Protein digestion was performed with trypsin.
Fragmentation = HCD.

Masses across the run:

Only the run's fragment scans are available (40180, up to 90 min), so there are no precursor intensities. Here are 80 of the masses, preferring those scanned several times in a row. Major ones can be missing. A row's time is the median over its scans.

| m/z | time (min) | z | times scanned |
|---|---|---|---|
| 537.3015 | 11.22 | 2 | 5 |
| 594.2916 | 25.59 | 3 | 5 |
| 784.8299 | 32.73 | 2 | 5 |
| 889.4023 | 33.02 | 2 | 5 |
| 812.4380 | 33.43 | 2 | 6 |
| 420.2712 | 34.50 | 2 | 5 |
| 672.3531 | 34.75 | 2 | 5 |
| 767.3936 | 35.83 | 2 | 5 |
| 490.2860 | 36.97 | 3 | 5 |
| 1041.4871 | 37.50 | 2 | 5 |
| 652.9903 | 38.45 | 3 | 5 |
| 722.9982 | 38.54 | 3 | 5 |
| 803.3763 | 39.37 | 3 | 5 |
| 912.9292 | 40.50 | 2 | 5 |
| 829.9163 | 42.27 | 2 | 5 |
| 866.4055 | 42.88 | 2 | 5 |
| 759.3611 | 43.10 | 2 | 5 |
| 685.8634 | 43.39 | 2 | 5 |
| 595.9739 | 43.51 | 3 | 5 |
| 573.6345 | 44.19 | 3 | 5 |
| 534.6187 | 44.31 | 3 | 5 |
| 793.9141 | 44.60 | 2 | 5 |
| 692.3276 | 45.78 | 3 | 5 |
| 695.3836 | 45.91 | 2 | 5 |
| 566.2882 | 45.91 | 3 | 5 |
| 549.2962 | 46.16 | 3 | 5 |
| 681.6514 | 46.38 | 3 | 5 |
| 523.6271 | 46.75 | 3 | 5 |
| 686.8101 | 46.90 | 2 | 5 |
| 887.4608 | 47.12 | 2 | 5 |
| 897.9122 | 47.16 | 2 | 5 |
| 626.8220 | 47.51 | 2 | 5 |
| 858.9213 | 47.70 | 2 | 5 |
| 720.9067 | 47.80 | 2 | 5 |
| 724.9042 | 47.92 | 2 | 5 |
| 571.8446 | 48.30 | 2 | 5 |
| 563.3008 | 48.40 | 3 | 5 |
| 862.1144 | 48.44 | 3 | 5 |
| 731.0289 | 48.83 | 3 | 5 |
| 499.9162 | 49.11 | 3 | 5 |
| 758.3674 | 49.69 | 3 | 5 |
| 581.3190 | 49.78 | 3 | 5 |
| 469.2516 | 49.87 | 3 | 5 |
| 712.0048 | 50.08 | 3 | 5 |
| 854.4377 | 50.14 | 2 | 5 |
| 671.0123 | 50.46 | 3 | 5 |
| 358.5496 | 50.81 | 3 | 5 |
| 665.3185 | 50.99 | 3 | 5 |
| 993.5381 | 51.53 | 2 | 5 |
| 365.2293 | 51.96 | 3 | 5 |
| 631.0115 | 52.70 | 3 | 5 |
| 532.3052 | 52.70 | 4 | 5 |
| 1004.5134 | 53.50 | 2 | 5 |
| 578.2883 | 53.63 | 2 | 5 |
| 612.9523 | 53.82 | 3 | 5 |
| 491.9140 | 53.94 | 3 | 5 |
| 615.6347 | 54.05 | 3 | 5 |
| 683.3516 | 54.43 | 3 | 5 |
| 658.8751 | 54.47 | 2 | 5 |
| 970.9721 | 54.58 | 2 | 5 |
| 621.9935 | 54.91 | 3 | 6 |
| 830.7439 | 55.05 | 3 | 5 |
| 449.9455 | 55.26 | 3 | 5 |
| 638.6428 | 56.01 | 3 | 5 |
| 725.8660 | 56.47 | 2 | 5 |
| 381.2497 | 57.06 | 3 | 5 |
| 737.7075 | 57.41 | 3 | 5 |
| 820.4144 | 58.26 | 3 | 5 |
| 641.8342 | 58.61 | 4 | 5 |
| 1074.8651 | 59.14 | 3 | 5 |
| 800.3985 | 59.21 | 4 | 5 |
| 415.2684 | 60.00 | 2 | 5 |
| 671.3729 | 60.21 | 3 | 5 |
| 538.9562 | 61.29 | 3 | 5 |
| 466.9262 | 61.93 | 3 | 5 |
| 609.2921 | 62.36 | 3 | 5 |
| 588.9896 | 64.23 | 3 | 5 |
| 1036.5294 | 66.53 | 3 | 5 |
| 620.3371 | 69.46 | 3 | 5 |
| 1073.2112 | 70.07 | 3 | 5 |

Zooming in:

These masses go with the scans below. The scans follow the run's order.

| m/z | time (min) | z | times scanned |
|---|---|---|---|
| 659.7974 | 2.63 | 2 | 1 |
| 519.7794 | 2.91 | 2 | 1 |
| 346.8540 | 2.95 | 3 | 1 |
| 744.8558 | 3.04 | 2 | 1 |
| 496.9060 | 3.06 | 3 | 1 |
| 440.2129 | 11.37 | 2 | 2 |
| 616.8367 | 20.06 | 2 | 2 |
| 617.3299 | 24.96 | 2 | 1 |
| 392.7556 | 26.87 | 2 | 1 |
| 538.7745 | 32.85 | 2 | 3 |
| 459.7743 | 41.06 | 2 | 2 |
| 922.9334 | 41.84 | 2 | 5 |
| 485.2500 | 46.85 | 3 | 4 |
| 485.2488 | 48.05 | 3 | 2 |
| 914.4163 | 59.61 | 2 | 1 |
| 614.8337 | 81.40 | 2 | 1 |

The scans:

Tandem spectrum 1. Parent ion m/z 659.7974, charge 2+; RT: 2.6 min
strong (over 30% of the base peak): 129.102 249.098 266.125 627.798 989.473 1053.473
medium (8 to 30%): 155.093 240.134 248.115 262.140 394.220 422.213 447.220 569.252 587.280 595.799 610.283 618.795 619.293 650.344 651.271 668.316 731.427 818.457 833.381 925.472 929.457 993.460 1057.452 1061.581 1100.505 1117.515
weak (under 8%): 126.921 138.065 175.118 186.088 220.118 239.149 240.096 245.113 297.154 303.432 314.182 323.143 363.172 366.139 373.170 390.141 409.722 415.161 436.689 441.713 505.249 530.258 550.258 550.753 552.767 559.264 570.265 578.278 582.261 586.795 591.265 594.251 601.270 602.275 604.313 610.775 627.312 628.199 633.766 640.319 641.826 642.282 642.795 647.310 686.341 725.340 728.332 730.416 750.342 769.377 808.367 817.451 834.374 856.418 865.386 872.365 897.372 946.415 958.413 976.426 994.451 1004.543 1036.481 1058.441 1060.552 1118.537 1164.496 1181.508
Likeliest peptide: unassigned

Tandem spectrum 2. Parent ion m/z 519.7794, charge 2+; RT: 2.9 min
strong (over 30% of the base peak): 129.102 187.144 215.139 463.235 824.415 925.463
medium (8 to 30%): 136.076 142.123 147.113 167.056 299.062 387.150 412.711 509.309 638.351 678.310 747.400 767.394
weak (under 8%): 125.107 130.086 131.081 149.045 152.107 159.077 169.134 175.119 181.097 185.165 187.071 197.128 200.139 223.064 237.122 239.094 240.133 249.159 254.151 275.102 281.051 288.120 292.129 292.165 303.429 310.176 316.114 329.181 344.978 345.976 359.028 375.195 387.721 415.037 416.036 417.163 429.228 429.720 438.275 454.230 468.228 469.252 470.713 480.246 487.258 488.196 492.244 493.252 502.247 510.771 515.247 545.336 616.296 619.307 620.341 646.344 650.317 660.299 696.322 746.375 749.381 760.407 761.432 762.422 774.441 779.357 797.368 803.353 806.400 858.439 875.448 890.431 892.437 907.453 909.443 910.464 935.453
Likeliest peptide: ITGEEAKYK [very strong, 99%]
Fragment assignments: y1-18 at 129.102 | y1-17 at 130.086 | int. TG-28 at 131.081 | Imm-Y at 136.076 | y1 at 147.113 | int. TG at 159.077 | int. GE at 187.071 | a2 at 187.144 | b2-18 at 197.128 | int. AK at 200.139 | b2 at 215.139 | b3-18 at 254.151 | int. TGE at 288.120 | y2-18 at 292.165 | y2 at 310.176 | int. GEE at 316.114 | int. EAK at 329.181 | y6-18^2 at 375.195 | int. GEEA at 387.150 | y7^2 at 412.711 | int. TGEE at 417.163 | y3 at 438.275 | y8-18^2 at 454.230 | y8^2 at 463.235 | int. EAKY at 492.244 | y4 at 509.309 | parent-18^2 at 510.771 | y5-18 at 620.341 | y5 at 638.351 | y6-18 at 749.381 | y6 at 767.394 | y7-18 at 806.400 | y7 at 824.415 | b8 at 892.437 | y8-18 at 907.453 | y8 at 925.463

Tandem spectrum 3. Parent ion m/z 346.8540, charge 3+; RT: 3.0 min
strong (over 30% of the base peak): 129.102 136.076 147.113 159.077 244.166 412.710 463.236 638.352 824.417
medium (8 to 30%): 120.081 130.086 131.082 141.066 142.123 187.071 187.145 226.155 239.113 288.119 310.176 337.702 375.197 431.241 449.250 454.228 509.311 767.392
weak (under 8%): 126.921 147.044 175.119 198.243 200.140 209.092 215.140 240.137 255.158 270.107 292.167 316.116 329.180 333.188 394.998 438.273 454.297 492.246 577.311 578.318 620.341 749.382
The same neutral mass as scan 2, at another charge and at about the same time. Recurring here: that scan's y2, y3, y4, y5, y6, y7, y7^2 and y8^2.
Likeliest peptide: ITGEEAKYK [very strong, 99%]
Fragment assignments: y1-18 at 129.102 | y1-17 at 130.086 | int. TG-28 at 131.082 | Imm-Y at 136.076 | int. TG-18 at 141.066 | y1 at 147.113 | int. TG at 159.077 | int. GE at 187.071 | a2 at 187.145 | int. AK at 200.140 | b2 at 215.140 | a3 at 244.166 | y4^2 at 255.158 | int. TGE-18 at 270.107 | int. TGE at 288.119 | y2-18 at 292.167 | y2 at 310.176 | int. GEE at 316.116 | int. EAK at 329.180 | y6-18^2 at 375.197 | y7^2 at 412.710 | y3 at 438.273 | y8-18^2 at 454.228 | y8^2 at 463.236 | int. EAKY at 492.246 | y4 at 509.311 | y5-18 at 620.341 | y5 at 638.352 | y6-18 at 749.382 | y6 at 767.392 | y7 at 824.417

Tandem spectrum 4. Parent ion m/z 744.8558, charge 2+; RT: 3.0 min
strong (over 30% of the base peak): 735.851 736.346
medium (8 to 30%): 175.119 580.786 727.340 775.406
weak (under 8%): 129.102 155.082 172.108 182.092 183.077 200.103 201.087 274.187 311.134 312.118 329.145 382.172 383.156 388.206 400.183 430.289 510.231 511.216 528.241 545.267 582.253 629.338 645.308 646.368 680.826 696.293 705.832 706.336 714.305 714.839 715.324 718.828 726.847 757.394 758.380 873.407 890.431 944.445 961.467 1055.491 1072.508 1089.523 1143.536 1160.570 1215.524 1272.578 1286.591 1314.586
Likeliest peptide: QAEAQADESERVR [very strong, 99%]
Fragment assignments: a2 at 172.108 | y1 at 175.119 | b2-18 at 182.092 | b2-17 at 183.077 | b2 at 200.103 | int. AE at 201.087 | y2 at 274.187 | b3-18 at 311.134 | b3-17 at 312.118 | b3 at 329.145 | b4-18 at 382.172 | b4-17 at 383.156 | y6^2 at 388.206 | b4 at 400.183 | y3 at 430.289 | b5-18 at 510.231 | b5-17 at 511.216 | b5 at 528.241 | y9^2 at 545.267 | y10^2 at 580.786 | b6-17 at 582.253 | y5-17 at 629.338 | y11^2 at 645.308 | y5 at 646.368 | y12^2 at 680.826 | b7-18 at 696.293 | b7 at 714.305 | parent-18^2 at 735.851 | parent-17^2 at 736.346 | y6-18 at 757.394 | y6-17 at 758.380 | y6 at 775.406 | y7-17 at 873.407 | y7 at 890.431 | y8-17 at 944.445 | y8 at 961.467 | y9-17 at 1072.508 | y9 at 1089.523 | y10-17 at 1143.536 | y10 at 1160.570 | b11 at 1215.524 | y11-17 at 1272.578 | a12 at 1286.591 | b12 at 1314.586

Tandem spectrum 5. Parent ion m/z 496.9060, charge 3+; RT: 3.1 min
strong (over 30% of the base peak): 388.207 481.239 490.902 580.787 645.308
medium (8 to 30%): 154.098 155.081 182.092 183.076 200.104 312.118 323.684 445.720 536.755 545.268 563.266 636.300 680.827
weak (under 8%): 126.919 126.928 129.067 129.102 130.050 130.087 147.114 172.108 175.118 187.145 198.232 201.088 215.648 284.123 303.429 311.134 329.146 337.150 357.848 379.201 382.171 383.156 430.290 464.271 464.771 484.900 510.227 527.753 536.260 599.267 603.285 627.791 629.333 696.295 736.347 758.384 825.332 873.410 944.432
The same neutral mass as scan 4, in a different charge state and at about the same time. The peaks in common include that scan's b3, y1, y3, y6^2, y9^2, y10^2, y11^2 and y12^2.
Likeliest peptide: QAEAQADESERVR [very strong, 99%]
Fragment assignments: a2 at 172.108 | y1 at 175.118 | b2-18 at 182.092 | b2-17 at 183.076 | b2 at 200.104 | int. AE at 201.088 | y3^2 at 215.648 | b3-18 at 311.134 | b3-17 at 312.118 | y5^2 at 323.684 | b3 at 329.146 | y6-18^2 at 379.201 | b4-18 at 382.171 | b4-17 at 383.156 | y6^2 at 388.207 | y3 at 430.290 | y7^2 at 445.720 | y8^2 at 481.239 | parent-18^3 at 490.902 | b5-18 at 510.227 | y9-18^2 at 536.260 | y9-17^2 at 536.755 | y9^2 at 545.268 | y10^2 at 580.787 | y5-17 at 629.333 | y11-18^2 at 636.300 | y11^2 at 645.308 | y12^2 at 680.827 | b7-18 at 696.295 | y6-17 at 758.384 | b8-18 at 825.332 | y7-17 at 873.410

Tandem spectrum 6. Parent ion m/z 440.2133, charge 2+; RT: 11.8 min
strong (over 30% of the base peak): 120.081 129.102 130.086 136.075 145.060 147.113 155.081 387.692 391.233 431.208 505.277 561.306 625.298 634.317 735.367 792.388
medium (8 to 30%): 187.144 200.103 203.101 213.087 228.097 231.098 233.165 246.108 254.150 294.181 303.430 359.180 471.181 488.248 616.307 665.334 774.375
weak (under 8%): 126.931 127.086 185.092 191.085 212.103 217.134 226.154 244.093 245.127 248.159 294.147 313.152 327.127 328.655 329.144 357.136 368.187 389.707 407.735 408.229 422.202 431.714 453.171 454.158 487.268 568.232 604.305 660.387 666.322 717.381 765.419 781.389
Likeliest peptide: SGTENPFK [very strong, 99%]
Fragment assignments: Imm-F at 120.081 | y1-18 at 129.102 | y1-17 at 130.086 | b2 at 145.060 | y1 at 147.113 | int. TE-28 at 203.101 | int. NP at 212.103 | int. TE-18 at 213.087 | int. PF-28 at 217.134 | b3-18 at 228.097 | int. TE at 231.098 | int. EN at 244.093 | int. PF at 245.127 | b3 at 246.108 | y2 at 294.181 | b4-18 at 357.136 | y6-18^2 at 359.180 | y6^2 at 368.187 | y7-18^2 at 387.692 | y3 at 391.233 | parent-18^2 at 431.208 | b5-18 at 471.181 | y4-18 at 487.268 | y4-17 at 488.248 | y4 at 505.277 | b6-18 at 568.232 | y5-18 at 616.307 | y5 at 634.317 | y6 at 735.367 | y7-18 at 774.375 | y7 at 792.388

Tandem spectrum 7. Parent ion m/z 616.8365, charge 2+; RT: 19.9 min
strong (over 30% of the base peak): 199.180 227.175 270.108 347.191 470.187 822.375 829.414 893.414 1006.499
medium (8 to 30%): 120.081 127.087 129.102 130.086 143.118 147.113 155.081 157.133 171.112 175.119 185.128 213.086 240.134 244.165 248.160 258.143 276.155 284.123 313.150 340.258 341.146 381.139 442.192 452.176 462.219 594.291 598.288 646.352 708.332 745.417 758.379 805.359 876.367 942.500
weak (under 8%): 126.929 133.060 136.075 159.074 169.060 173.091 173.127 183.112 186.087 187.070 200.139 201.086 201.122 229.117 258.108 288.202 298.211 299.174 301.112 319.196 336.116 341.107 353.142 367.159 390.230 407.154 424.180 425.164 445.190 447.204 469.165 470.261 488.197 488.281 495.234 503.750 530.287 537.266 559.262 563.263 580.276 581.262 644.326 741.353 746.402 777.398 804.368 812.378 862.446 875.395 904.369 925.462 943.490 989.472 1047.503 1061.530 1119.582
Likeliest peptide: LLIANNGM(+15.99)AATK [very strong, 99%]
Fragment assignments: y1-18 at 129.102 | y1-17 at 130.086 | y1 at 147.113 | a2 at 199.180 | b2 at 227.175 | y2 at 248.160 | int. LIA at 298.211 | y3 at 319.196 | b3 at 340.258 | y4 at 390.230 | y9^2 at 447.204 | y10-17^2 at 495.234 | y10^2 at 503.750 | y5 at 537.266 | y6 at 594.291 | y7 at 708.332 | y8-64 at 758.379 | y8-18 at 804.368 | y8-17 at 805.359 | y8 at 822.375 | y9-64 at 829.414 | y9-18 at 875.395 | y9 at 893.414 | y10-64 at 942.500 | y10-17 at 989.472 | y10 at 1006.499 | y11 at 1119.582

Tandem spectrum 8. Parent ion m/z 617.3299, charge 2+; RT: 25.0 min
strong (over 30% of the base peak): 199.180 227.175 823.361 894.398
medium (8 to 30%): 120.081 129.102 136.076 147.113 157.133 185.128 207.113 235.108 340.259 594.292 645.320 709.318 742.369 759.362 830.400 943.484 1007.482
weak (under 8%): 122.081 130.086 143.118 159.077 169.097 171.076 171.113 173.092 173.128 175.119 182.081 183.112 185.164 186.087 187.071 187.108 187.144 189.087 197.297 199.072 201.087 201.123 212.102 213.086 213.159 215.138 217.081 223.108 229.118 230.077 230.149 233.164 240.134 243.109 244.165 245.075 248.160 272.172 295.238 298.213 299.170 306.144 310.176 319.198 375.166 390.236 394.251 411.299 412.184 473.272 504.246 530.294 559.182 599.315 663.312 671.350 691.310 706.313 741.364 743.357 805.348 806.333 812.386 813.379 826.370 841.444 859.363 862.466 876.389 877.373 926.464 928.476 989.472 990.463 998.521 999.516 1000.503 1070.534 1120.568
Against scan 7, this peptide measures about 0.99 Da heavier. Shared peaks include scan 7's b2, b3, y1, y2, y3, y4 and y6. Moved by the same mass, divided by the ion's charge: scan 7's y7 to 709.318, y8 to 823.361, y9 to 894.398, y10 to 1007.482, y10^2 to 504.246.
Likeliest peptide: LLIANN(+0.98)GM(+15.99)AATK [very strong, 99%]
Fragment assignments: y1-18 at 129.102 | y1-17 at 130.086 | y1 at 147.113 | int. IA-28 at 157.133 | int. AT at 173.092 | int. IA at 185.128 | int. AN at 186.087 | a2 at 199.180 | b2 at 227.175 | int. NN(+0.98) at 230.077 | y2-18 at 230.149 | y2 at 248.160 | int. LIA at 298.213 | int. IAN at 299.170 | y3 at 319.198 | b3 at 340.259 | y4 at 390.236 | b4 at 411.299 | y8^2 at 412.184 | y5-64 at 473.272 | y10^2 at 504.246 | y6-64 at 530.294 | y6 at 594.292 | y7-64 at 645.320 | y7-18 at 691.310 | y7 at 709.318 | y8-64 at 759.362 | y8-18 at 805.348 | y8-17 at 806.333 | y8 at 823.361 | y9-64 at 830.400 | y9-18 at 876.389 | y9-17 at 877.373 | y9 at 894.398 | y10-64 at 943.484 | y10-18 at 989.472 | y10-17 at 990.463 | y10 at 1007.482 | y11 at 1120.568

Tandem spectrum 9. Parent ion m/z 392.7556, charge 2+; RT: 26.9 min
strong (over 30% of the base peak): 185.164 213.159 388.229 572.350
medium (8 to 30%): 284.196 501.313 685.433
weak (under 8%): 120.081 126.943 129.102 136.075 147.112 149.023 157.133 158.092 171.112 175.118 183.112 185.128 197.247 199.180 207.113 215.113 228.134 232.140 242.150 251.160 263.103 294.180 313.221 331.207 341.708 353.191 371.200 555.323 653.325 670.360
Likeliest peptide: VIAIGVGR [very strong, 99%]
Fragment assignments: int. IA-28 at 157.133 | y1-17 at 158.092 | int. IG at 171.112 | y1 at 175.118 | int. IA at 185.128 | a2 at 185.164 | b2 at 213.159 | y2-17 at 215.113 | y2 at 232.140 | int. AIG at 242.150 | y5^2 at 251.160 | b3 at 284.196 | y3 at 331.207 | y4-17 at 371.200 | y4 at 388.229 | y5 at 501.313 | y6-17 at 555.323 | y6 at 572.350 | y7 at 685.433

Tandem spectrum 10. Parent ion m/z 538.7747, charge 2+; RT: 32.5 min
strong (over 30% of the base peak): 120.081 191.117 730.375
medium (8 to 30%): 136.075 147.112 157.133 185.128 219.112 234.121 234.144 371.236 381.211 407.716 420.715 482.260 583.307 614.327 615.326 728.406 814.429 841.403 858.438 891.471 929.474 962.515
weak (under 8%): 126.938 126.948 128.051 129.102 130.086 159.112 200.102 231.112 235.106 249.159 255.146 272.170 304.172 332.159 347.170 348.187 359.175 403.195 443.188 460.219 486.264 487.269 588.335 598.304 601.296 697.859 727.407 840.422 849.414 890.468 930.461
Likeliest peptide: FAQFTTFSK [very strong, 99%]
Fragment assignments: Imm-F at 120.081 | y1-18 at 129.102 | y1-17 at 130.086 | y1 at 147.112 | a2 at 191.117 | int. AQ at 200.102 | b2 at 219.112 | y2 at 234.144 | int. FS at 235.106 | b3 at 347.170 | y3 at 381.211 | y7-18^2 at 420.715 | y4 at 482.260 | y5 at 583.307 | y6 at 730.375 | y7-18 at 840.422 | y7-17 at 841.403 | y7 at 858.438 | y8 at 929.474
Apparently also in the isolation window: IAYLQDVPR [z=2] - b2 at 185.128 | y2 at 272.170 | y3 at 371.236 | y4 at 486.264 | y5 at 614.327 | y6 at 727.407 | y7 at 890.468

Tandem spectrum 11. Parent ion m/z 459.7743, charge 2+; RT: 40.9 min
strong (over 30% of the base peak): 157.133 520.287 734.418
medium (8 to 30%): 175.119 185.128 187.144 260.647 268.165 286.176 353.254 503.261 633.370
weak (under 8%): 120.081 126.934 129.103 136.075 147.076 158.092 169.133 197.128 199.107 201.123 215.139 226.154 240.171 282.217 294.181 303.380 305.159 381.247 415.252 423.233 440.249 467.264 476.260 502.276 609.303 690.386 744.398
Likeliest peptide: ALTIPTFR [very strong, 99%]
Fragment assignments: Imm-F at 120.081 | a2 at 157.133 | y1-17 at 158.092 | y1 at 175.119 | b2 at 185.128 | int. LT-28 at 187.144 | int. LT-18 at 197.128 | int. PT at 199.107 | int. LT at 215.139 | y4^2 at 260.647 | b3-18 at 268.165 | b3 at 286.176 | y2-17 at 305.159 | b4-18 at 381.247 | y7-18^2 at 415.252 | y3 at 423.233 | y4-18 at 502.276 | y4-17 at 503.261 | y4 at 520.287 | y5 at 633.370 | y6 at 734.418

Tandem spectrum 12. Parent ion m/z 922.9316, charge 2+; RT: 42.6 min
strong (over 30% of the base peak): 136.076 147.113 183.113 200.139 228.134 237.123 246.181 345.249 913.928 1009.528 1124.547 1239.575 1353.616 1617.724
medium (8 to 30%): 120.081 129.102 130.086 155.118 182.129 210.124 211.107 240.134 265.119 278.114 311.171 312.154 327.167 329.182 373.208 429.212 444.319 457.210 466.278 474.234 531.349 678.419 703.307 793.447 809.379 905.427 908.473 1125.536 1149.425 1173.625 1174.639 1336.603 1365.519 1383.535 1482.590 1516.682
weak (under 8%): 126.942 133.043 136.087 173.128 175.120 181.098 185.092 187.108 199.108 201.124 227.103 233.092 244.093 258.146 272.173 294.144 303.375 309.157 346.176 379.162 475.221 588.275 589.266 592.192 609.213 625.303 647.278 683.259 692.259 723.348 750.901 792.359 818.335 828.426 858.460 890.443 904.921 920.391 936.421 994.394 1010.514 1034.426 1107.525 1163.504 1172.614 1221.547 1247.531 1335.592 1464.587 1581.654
Likeliest peptide: QVTYNDDTDDFSVVVK [very strong, 99%]
Fragment assignments: Imm-F at 120.081 | y1-18 at 129.102 | y1-17 at 130.086 | Imm-Y at 136.076 | y1 at 147.113 | int. VT-28 at 173.128 | int. VT-18 at 183.113 | int. SV at 187.108 | a2 at 200.139 | int. VT at 201.124 | b2-18 at 210.124 | b2-17 at 211.107 | b2 at 228.134 | int. TY-28 at 237.123 | y2 at 246.181 | int. TY at 265.119 | int. YN at 278.114 | b3-18 at 311.171 | b3-17 at 312.154 | b3 at 329.182 | y3 at 345.249 | int. TYN at 379.162 | y4 at 444.319 | b4-18 at 474.234 | b4-17 at 475.221 | y5 at 531.349 | b5-18 at 588.275 | b5-17 at 589.266 | y6 at 678.419 | b6-18 at 703.307 | y7 at 793.447 | b7-18 at 818.335 | y8 at 908.473 | parent-18^2 at 913.928 | y9 at 1009.528 | y10-17 at 1107.525 | y10 at 1124.547 | b10-18 at 1149.425 | y11 at 1239.575 | y12 at 1353.616 | b12-18 at 1383.535 | b13-18 at 1482.590 | y13 at 1516.682 | y14 at 1617.724

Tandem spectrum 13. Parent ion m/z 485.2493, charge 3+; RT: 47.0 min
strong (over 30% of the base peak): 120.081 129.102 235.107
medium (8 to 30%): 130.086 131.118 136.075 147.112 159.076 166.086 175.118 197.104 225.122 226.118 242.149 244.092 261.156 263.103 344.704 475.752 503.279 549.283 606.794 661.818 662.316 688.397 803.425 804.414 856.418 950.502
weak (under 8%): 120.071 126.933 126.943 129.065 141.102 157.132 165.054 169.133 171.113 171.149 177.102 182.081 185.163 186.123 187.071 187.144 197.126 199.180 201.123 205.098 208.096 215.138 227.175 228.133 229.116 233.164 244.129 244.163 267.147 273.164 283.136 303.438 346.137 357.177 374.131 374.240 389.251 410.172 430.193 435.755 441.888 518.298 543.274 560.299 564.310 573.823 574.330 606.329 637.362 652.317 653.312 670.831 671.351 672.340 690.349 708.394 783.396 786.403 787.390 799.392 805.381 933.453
Likeliest peptide: LQDFFDGKELNK [very strong, 99%]
Fragment assignments: Imm-F at 120.081 | y1-18 at 129.102 | y1-17 at 130.086 | y1 at 147.112 | int. GK at 186.123 | b2-17 at 225.122 | int. LN at 228.133 | int. DF-28 at 235.107 | b2 at 242.149 | int. QD at 244.092 | y2-17 at 244.129 | y2 at 261.156 | int. DF at 263.103 | y6^2 at 344.704 | b3 at 357.177 | y3 at 374.240 | int. DFF at 410.172 | int. DGKE at 430.193 | y8^2 at 475.752 | y4 at 503.279 | y9^2 at 549.283 | y10^2 at 606.794 | y11-18^2 at 661.818 | y11-17^2 at 662.316 | y11^2 at 670.831 | y6 at 688.397 | y7-17 at 786.403 | y7 at 803.425 | b8-18 at 933.453 | y8 at 950.502

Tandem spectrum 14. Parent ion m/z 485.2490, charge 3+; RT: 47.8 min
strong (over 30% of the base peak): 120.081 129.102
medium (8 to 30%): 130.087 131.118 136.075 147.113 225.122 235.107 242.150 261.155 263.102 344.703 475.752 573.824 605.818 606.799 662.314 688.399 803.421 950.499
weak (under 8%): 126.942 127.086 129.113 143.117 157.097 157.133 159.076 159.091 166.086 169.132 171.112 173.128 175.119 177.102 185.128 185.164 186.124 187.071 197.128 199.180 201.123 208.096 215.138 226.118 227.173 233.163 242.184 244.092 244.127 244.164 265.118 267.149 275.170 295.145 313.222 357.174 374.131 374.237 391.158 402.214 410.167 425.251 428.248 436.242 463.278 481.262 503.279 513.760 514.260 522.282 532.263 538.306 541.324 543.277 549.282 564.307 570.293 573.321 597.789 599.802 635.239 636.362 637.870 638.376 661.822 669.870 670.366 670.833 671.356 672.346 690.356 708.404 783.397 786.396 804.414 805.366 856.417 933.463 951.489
Same precursor as scan 13. Shared peaks include scan 13's y6, y6^2, y7, y8, y8^2, y9^2, y10^2 and y11^2.
Likeliest peptide: LQDFFDGKELNK [very strong, 99%]
Fragment assignments: Imm-F at 120.081 | y1-18 at 129.102 | y1-17 at 130.087 | y1 at 147.113 | int. GK at 186.124 | b2-17 at 225.122 | int. DF-28 at 235.107 | b2 at 242.150 | int. QD at 244.092 | y2-17 at 244.127 | y2 at 261.155 | int. DF at 263.102 | int. FF-28 at 267.149 | int. FF at 295.145 | y6^2 at 344.703 | b3 at 357.174 | y3 at 374.237 | int. QDF at 391.158 | y7^2 at 402.214 | int. DFF at 410.167 | int. GKEL at 428.248 | y8^2 at 475.752 | y4 at 503.279 | y9^2 at 549.282 | y10-18^2 at 597.789 | y10^2 at 606.799 | y11-18^2 at 661.822 | y11-17^2 at 662.314 | y11^2 at 670.833 | y6 at 688.399 | y7-17 at 786.396 | y7 at 803.421 | b7-18 at 805.366 | b8-18 at 933.463 | y8 at 950.499

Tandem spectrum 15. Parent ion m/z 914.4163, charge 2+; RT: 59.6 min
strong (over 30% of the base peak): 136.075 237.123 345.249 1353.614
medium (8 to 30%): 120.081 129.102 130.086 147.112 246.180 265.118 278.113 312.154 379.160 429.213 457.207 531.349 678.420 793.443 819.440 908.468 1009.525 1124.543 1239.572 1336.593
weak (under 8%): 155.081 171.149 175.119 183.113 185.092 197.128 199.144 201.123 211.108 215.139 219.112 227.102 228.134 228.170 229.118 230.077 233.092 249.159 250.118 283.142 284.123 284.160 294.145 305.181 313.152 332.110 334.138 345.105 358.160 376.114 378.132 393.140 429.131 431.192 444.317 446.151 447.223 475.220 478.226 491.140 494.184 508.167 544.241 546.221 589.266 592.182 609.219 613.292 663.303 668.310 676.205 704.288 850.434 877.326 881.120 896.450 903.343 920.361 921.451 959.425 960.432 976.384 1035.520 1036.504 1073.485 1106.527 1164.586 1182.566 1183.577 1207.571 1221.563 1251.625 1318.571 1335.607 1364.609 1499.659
Compared with scan 12, this peptide measures about 17.03 Da lighter. The peaks in common include scan 12's y5, y6, y7, y8, y9, y10, y11 and y12. Shifted by that mass: scan 12's b2 to 211.108, b3 to 312.154.
Likeliest peptide: (-17.03)-QVTYNDDTDDFSVVVK [very strong, 99%]
Fragment assignments: Imm-F at 120.081 | y1-18 at 129.102 | y1-17 at 130.086 | Imm-Y at 136.075 | y1 at 147.112 | int. VV-28 at 171.149 | a2 at 183.113 | int. VV at 199.144 | int. VT at 201.123 | b2 at 211.108 | y2-18 at 228.170 | int. ND at 230.077 | int. TY-28 at 237.123 | y2 at 246.180 | int. YN-28 at 250.118 | int. TY at 265.118 | int. YN at 278.113 | a3 at 284.160 | b3-18 at 294.145 | b3 at 312.154 | int. DDT at 332.110 | int. NDD at 345.105 | y3 at 345.249 | int. DDF at 378.132 | int. TYN at 379.160 | int. YND at 393.140 | y4 at 444.317 | int. NDDT at 446.151 | a4 at 447.223 | b4-18 at 457.207 | b4 at 475.220 | int. VTYN at 478.226 | int. TYND at 494.184 | int. YNDD at 508.167 | y5 at 531.349 | b5 at 589.266 | y12-18^2 at 668.310 | y6 at 678.420 | b6 at 704.288 | y7 at 793.443 | b8-17 at 903.343 | y8 at 908.468 | b8 at 920.361 | y9 at 1009.525 | y10-18 at 1106.527 | y10 at 1124.543 | y11-18 at 1221.563 | y11 at 1239.572 | y12-18 at 1335.607 | y12-17 at 1336.593 | y12 at 1353.614 | y13-17 at 1499.659

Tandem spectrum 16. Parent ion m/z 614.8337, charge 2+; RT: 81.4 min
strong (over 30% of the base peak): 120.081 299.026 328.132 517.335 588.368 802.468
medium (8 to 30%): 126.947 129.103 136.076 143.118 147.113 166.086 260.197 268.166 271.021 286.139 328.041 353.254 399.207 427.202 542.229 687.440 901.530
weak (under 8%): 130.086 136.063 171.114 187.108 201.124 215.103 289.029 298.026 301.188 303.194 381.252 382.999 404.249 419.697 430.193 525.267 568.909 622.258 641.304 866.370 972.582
Likeliest peptide: C(+39.99)LAVDVAGSLLK [moderate, 75%]
Fragment assignments: y1-18 at 129.103 | y1-17 at 130.086 | int. AV-28 at 143.118 | y1 at 147.113 | int. AV at 171.114 | int. VD-28 at 187.108 | int. SL at 201.124 | int. VD at 215.103 | y2 at 260.197 | int. AVD at 286.139 | b3 at 328.132 | a4 at 399.207 | b4 at 427.202 | y5 at 517.335 | b5 at 542.229 | y6 at 588.368 | b6 at 641.304 | y7 at 687.440 | y8 at 802.468 | y9 at 901.530 | y10 at 972.582

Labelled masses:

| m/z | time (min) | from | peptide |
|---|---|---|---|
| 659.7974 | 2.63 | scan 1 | no label |
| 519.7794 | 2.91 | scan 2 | ITGEEAKYK |
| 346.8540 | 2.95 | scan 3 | ITGEEAKYK |
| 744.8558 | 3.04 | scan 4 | QAEAQADESERVR |
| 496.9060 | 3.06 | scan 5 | QAEAQADESERVR |
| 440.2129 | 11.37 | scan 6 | SGTENPFK |
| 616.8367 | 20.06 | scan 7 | LLIANNGM(+15.99)AATK |
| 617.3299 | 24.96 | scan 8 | LLIANN(+0.98)GM(+15.99)AATK |
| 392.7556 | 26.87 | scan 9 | VIAIGVGR |
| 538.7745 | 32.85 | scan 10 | FAQFTTFSK |
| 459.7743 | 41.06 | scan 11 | ALTIPTFR |
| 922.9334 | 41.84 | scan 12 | QVTYNDDTDDFSVVVK |
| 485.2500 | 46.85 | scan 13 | LQDFFDGKELNK |
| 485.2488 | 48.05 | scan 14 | LQDFFDGKELNK |
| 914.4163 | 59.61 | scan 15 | (-17.03)-QVTYNDDTDDFSVVVK |
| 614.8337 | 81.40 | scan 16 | C(+39.99)LAVDVAGSLLK (uncertain) |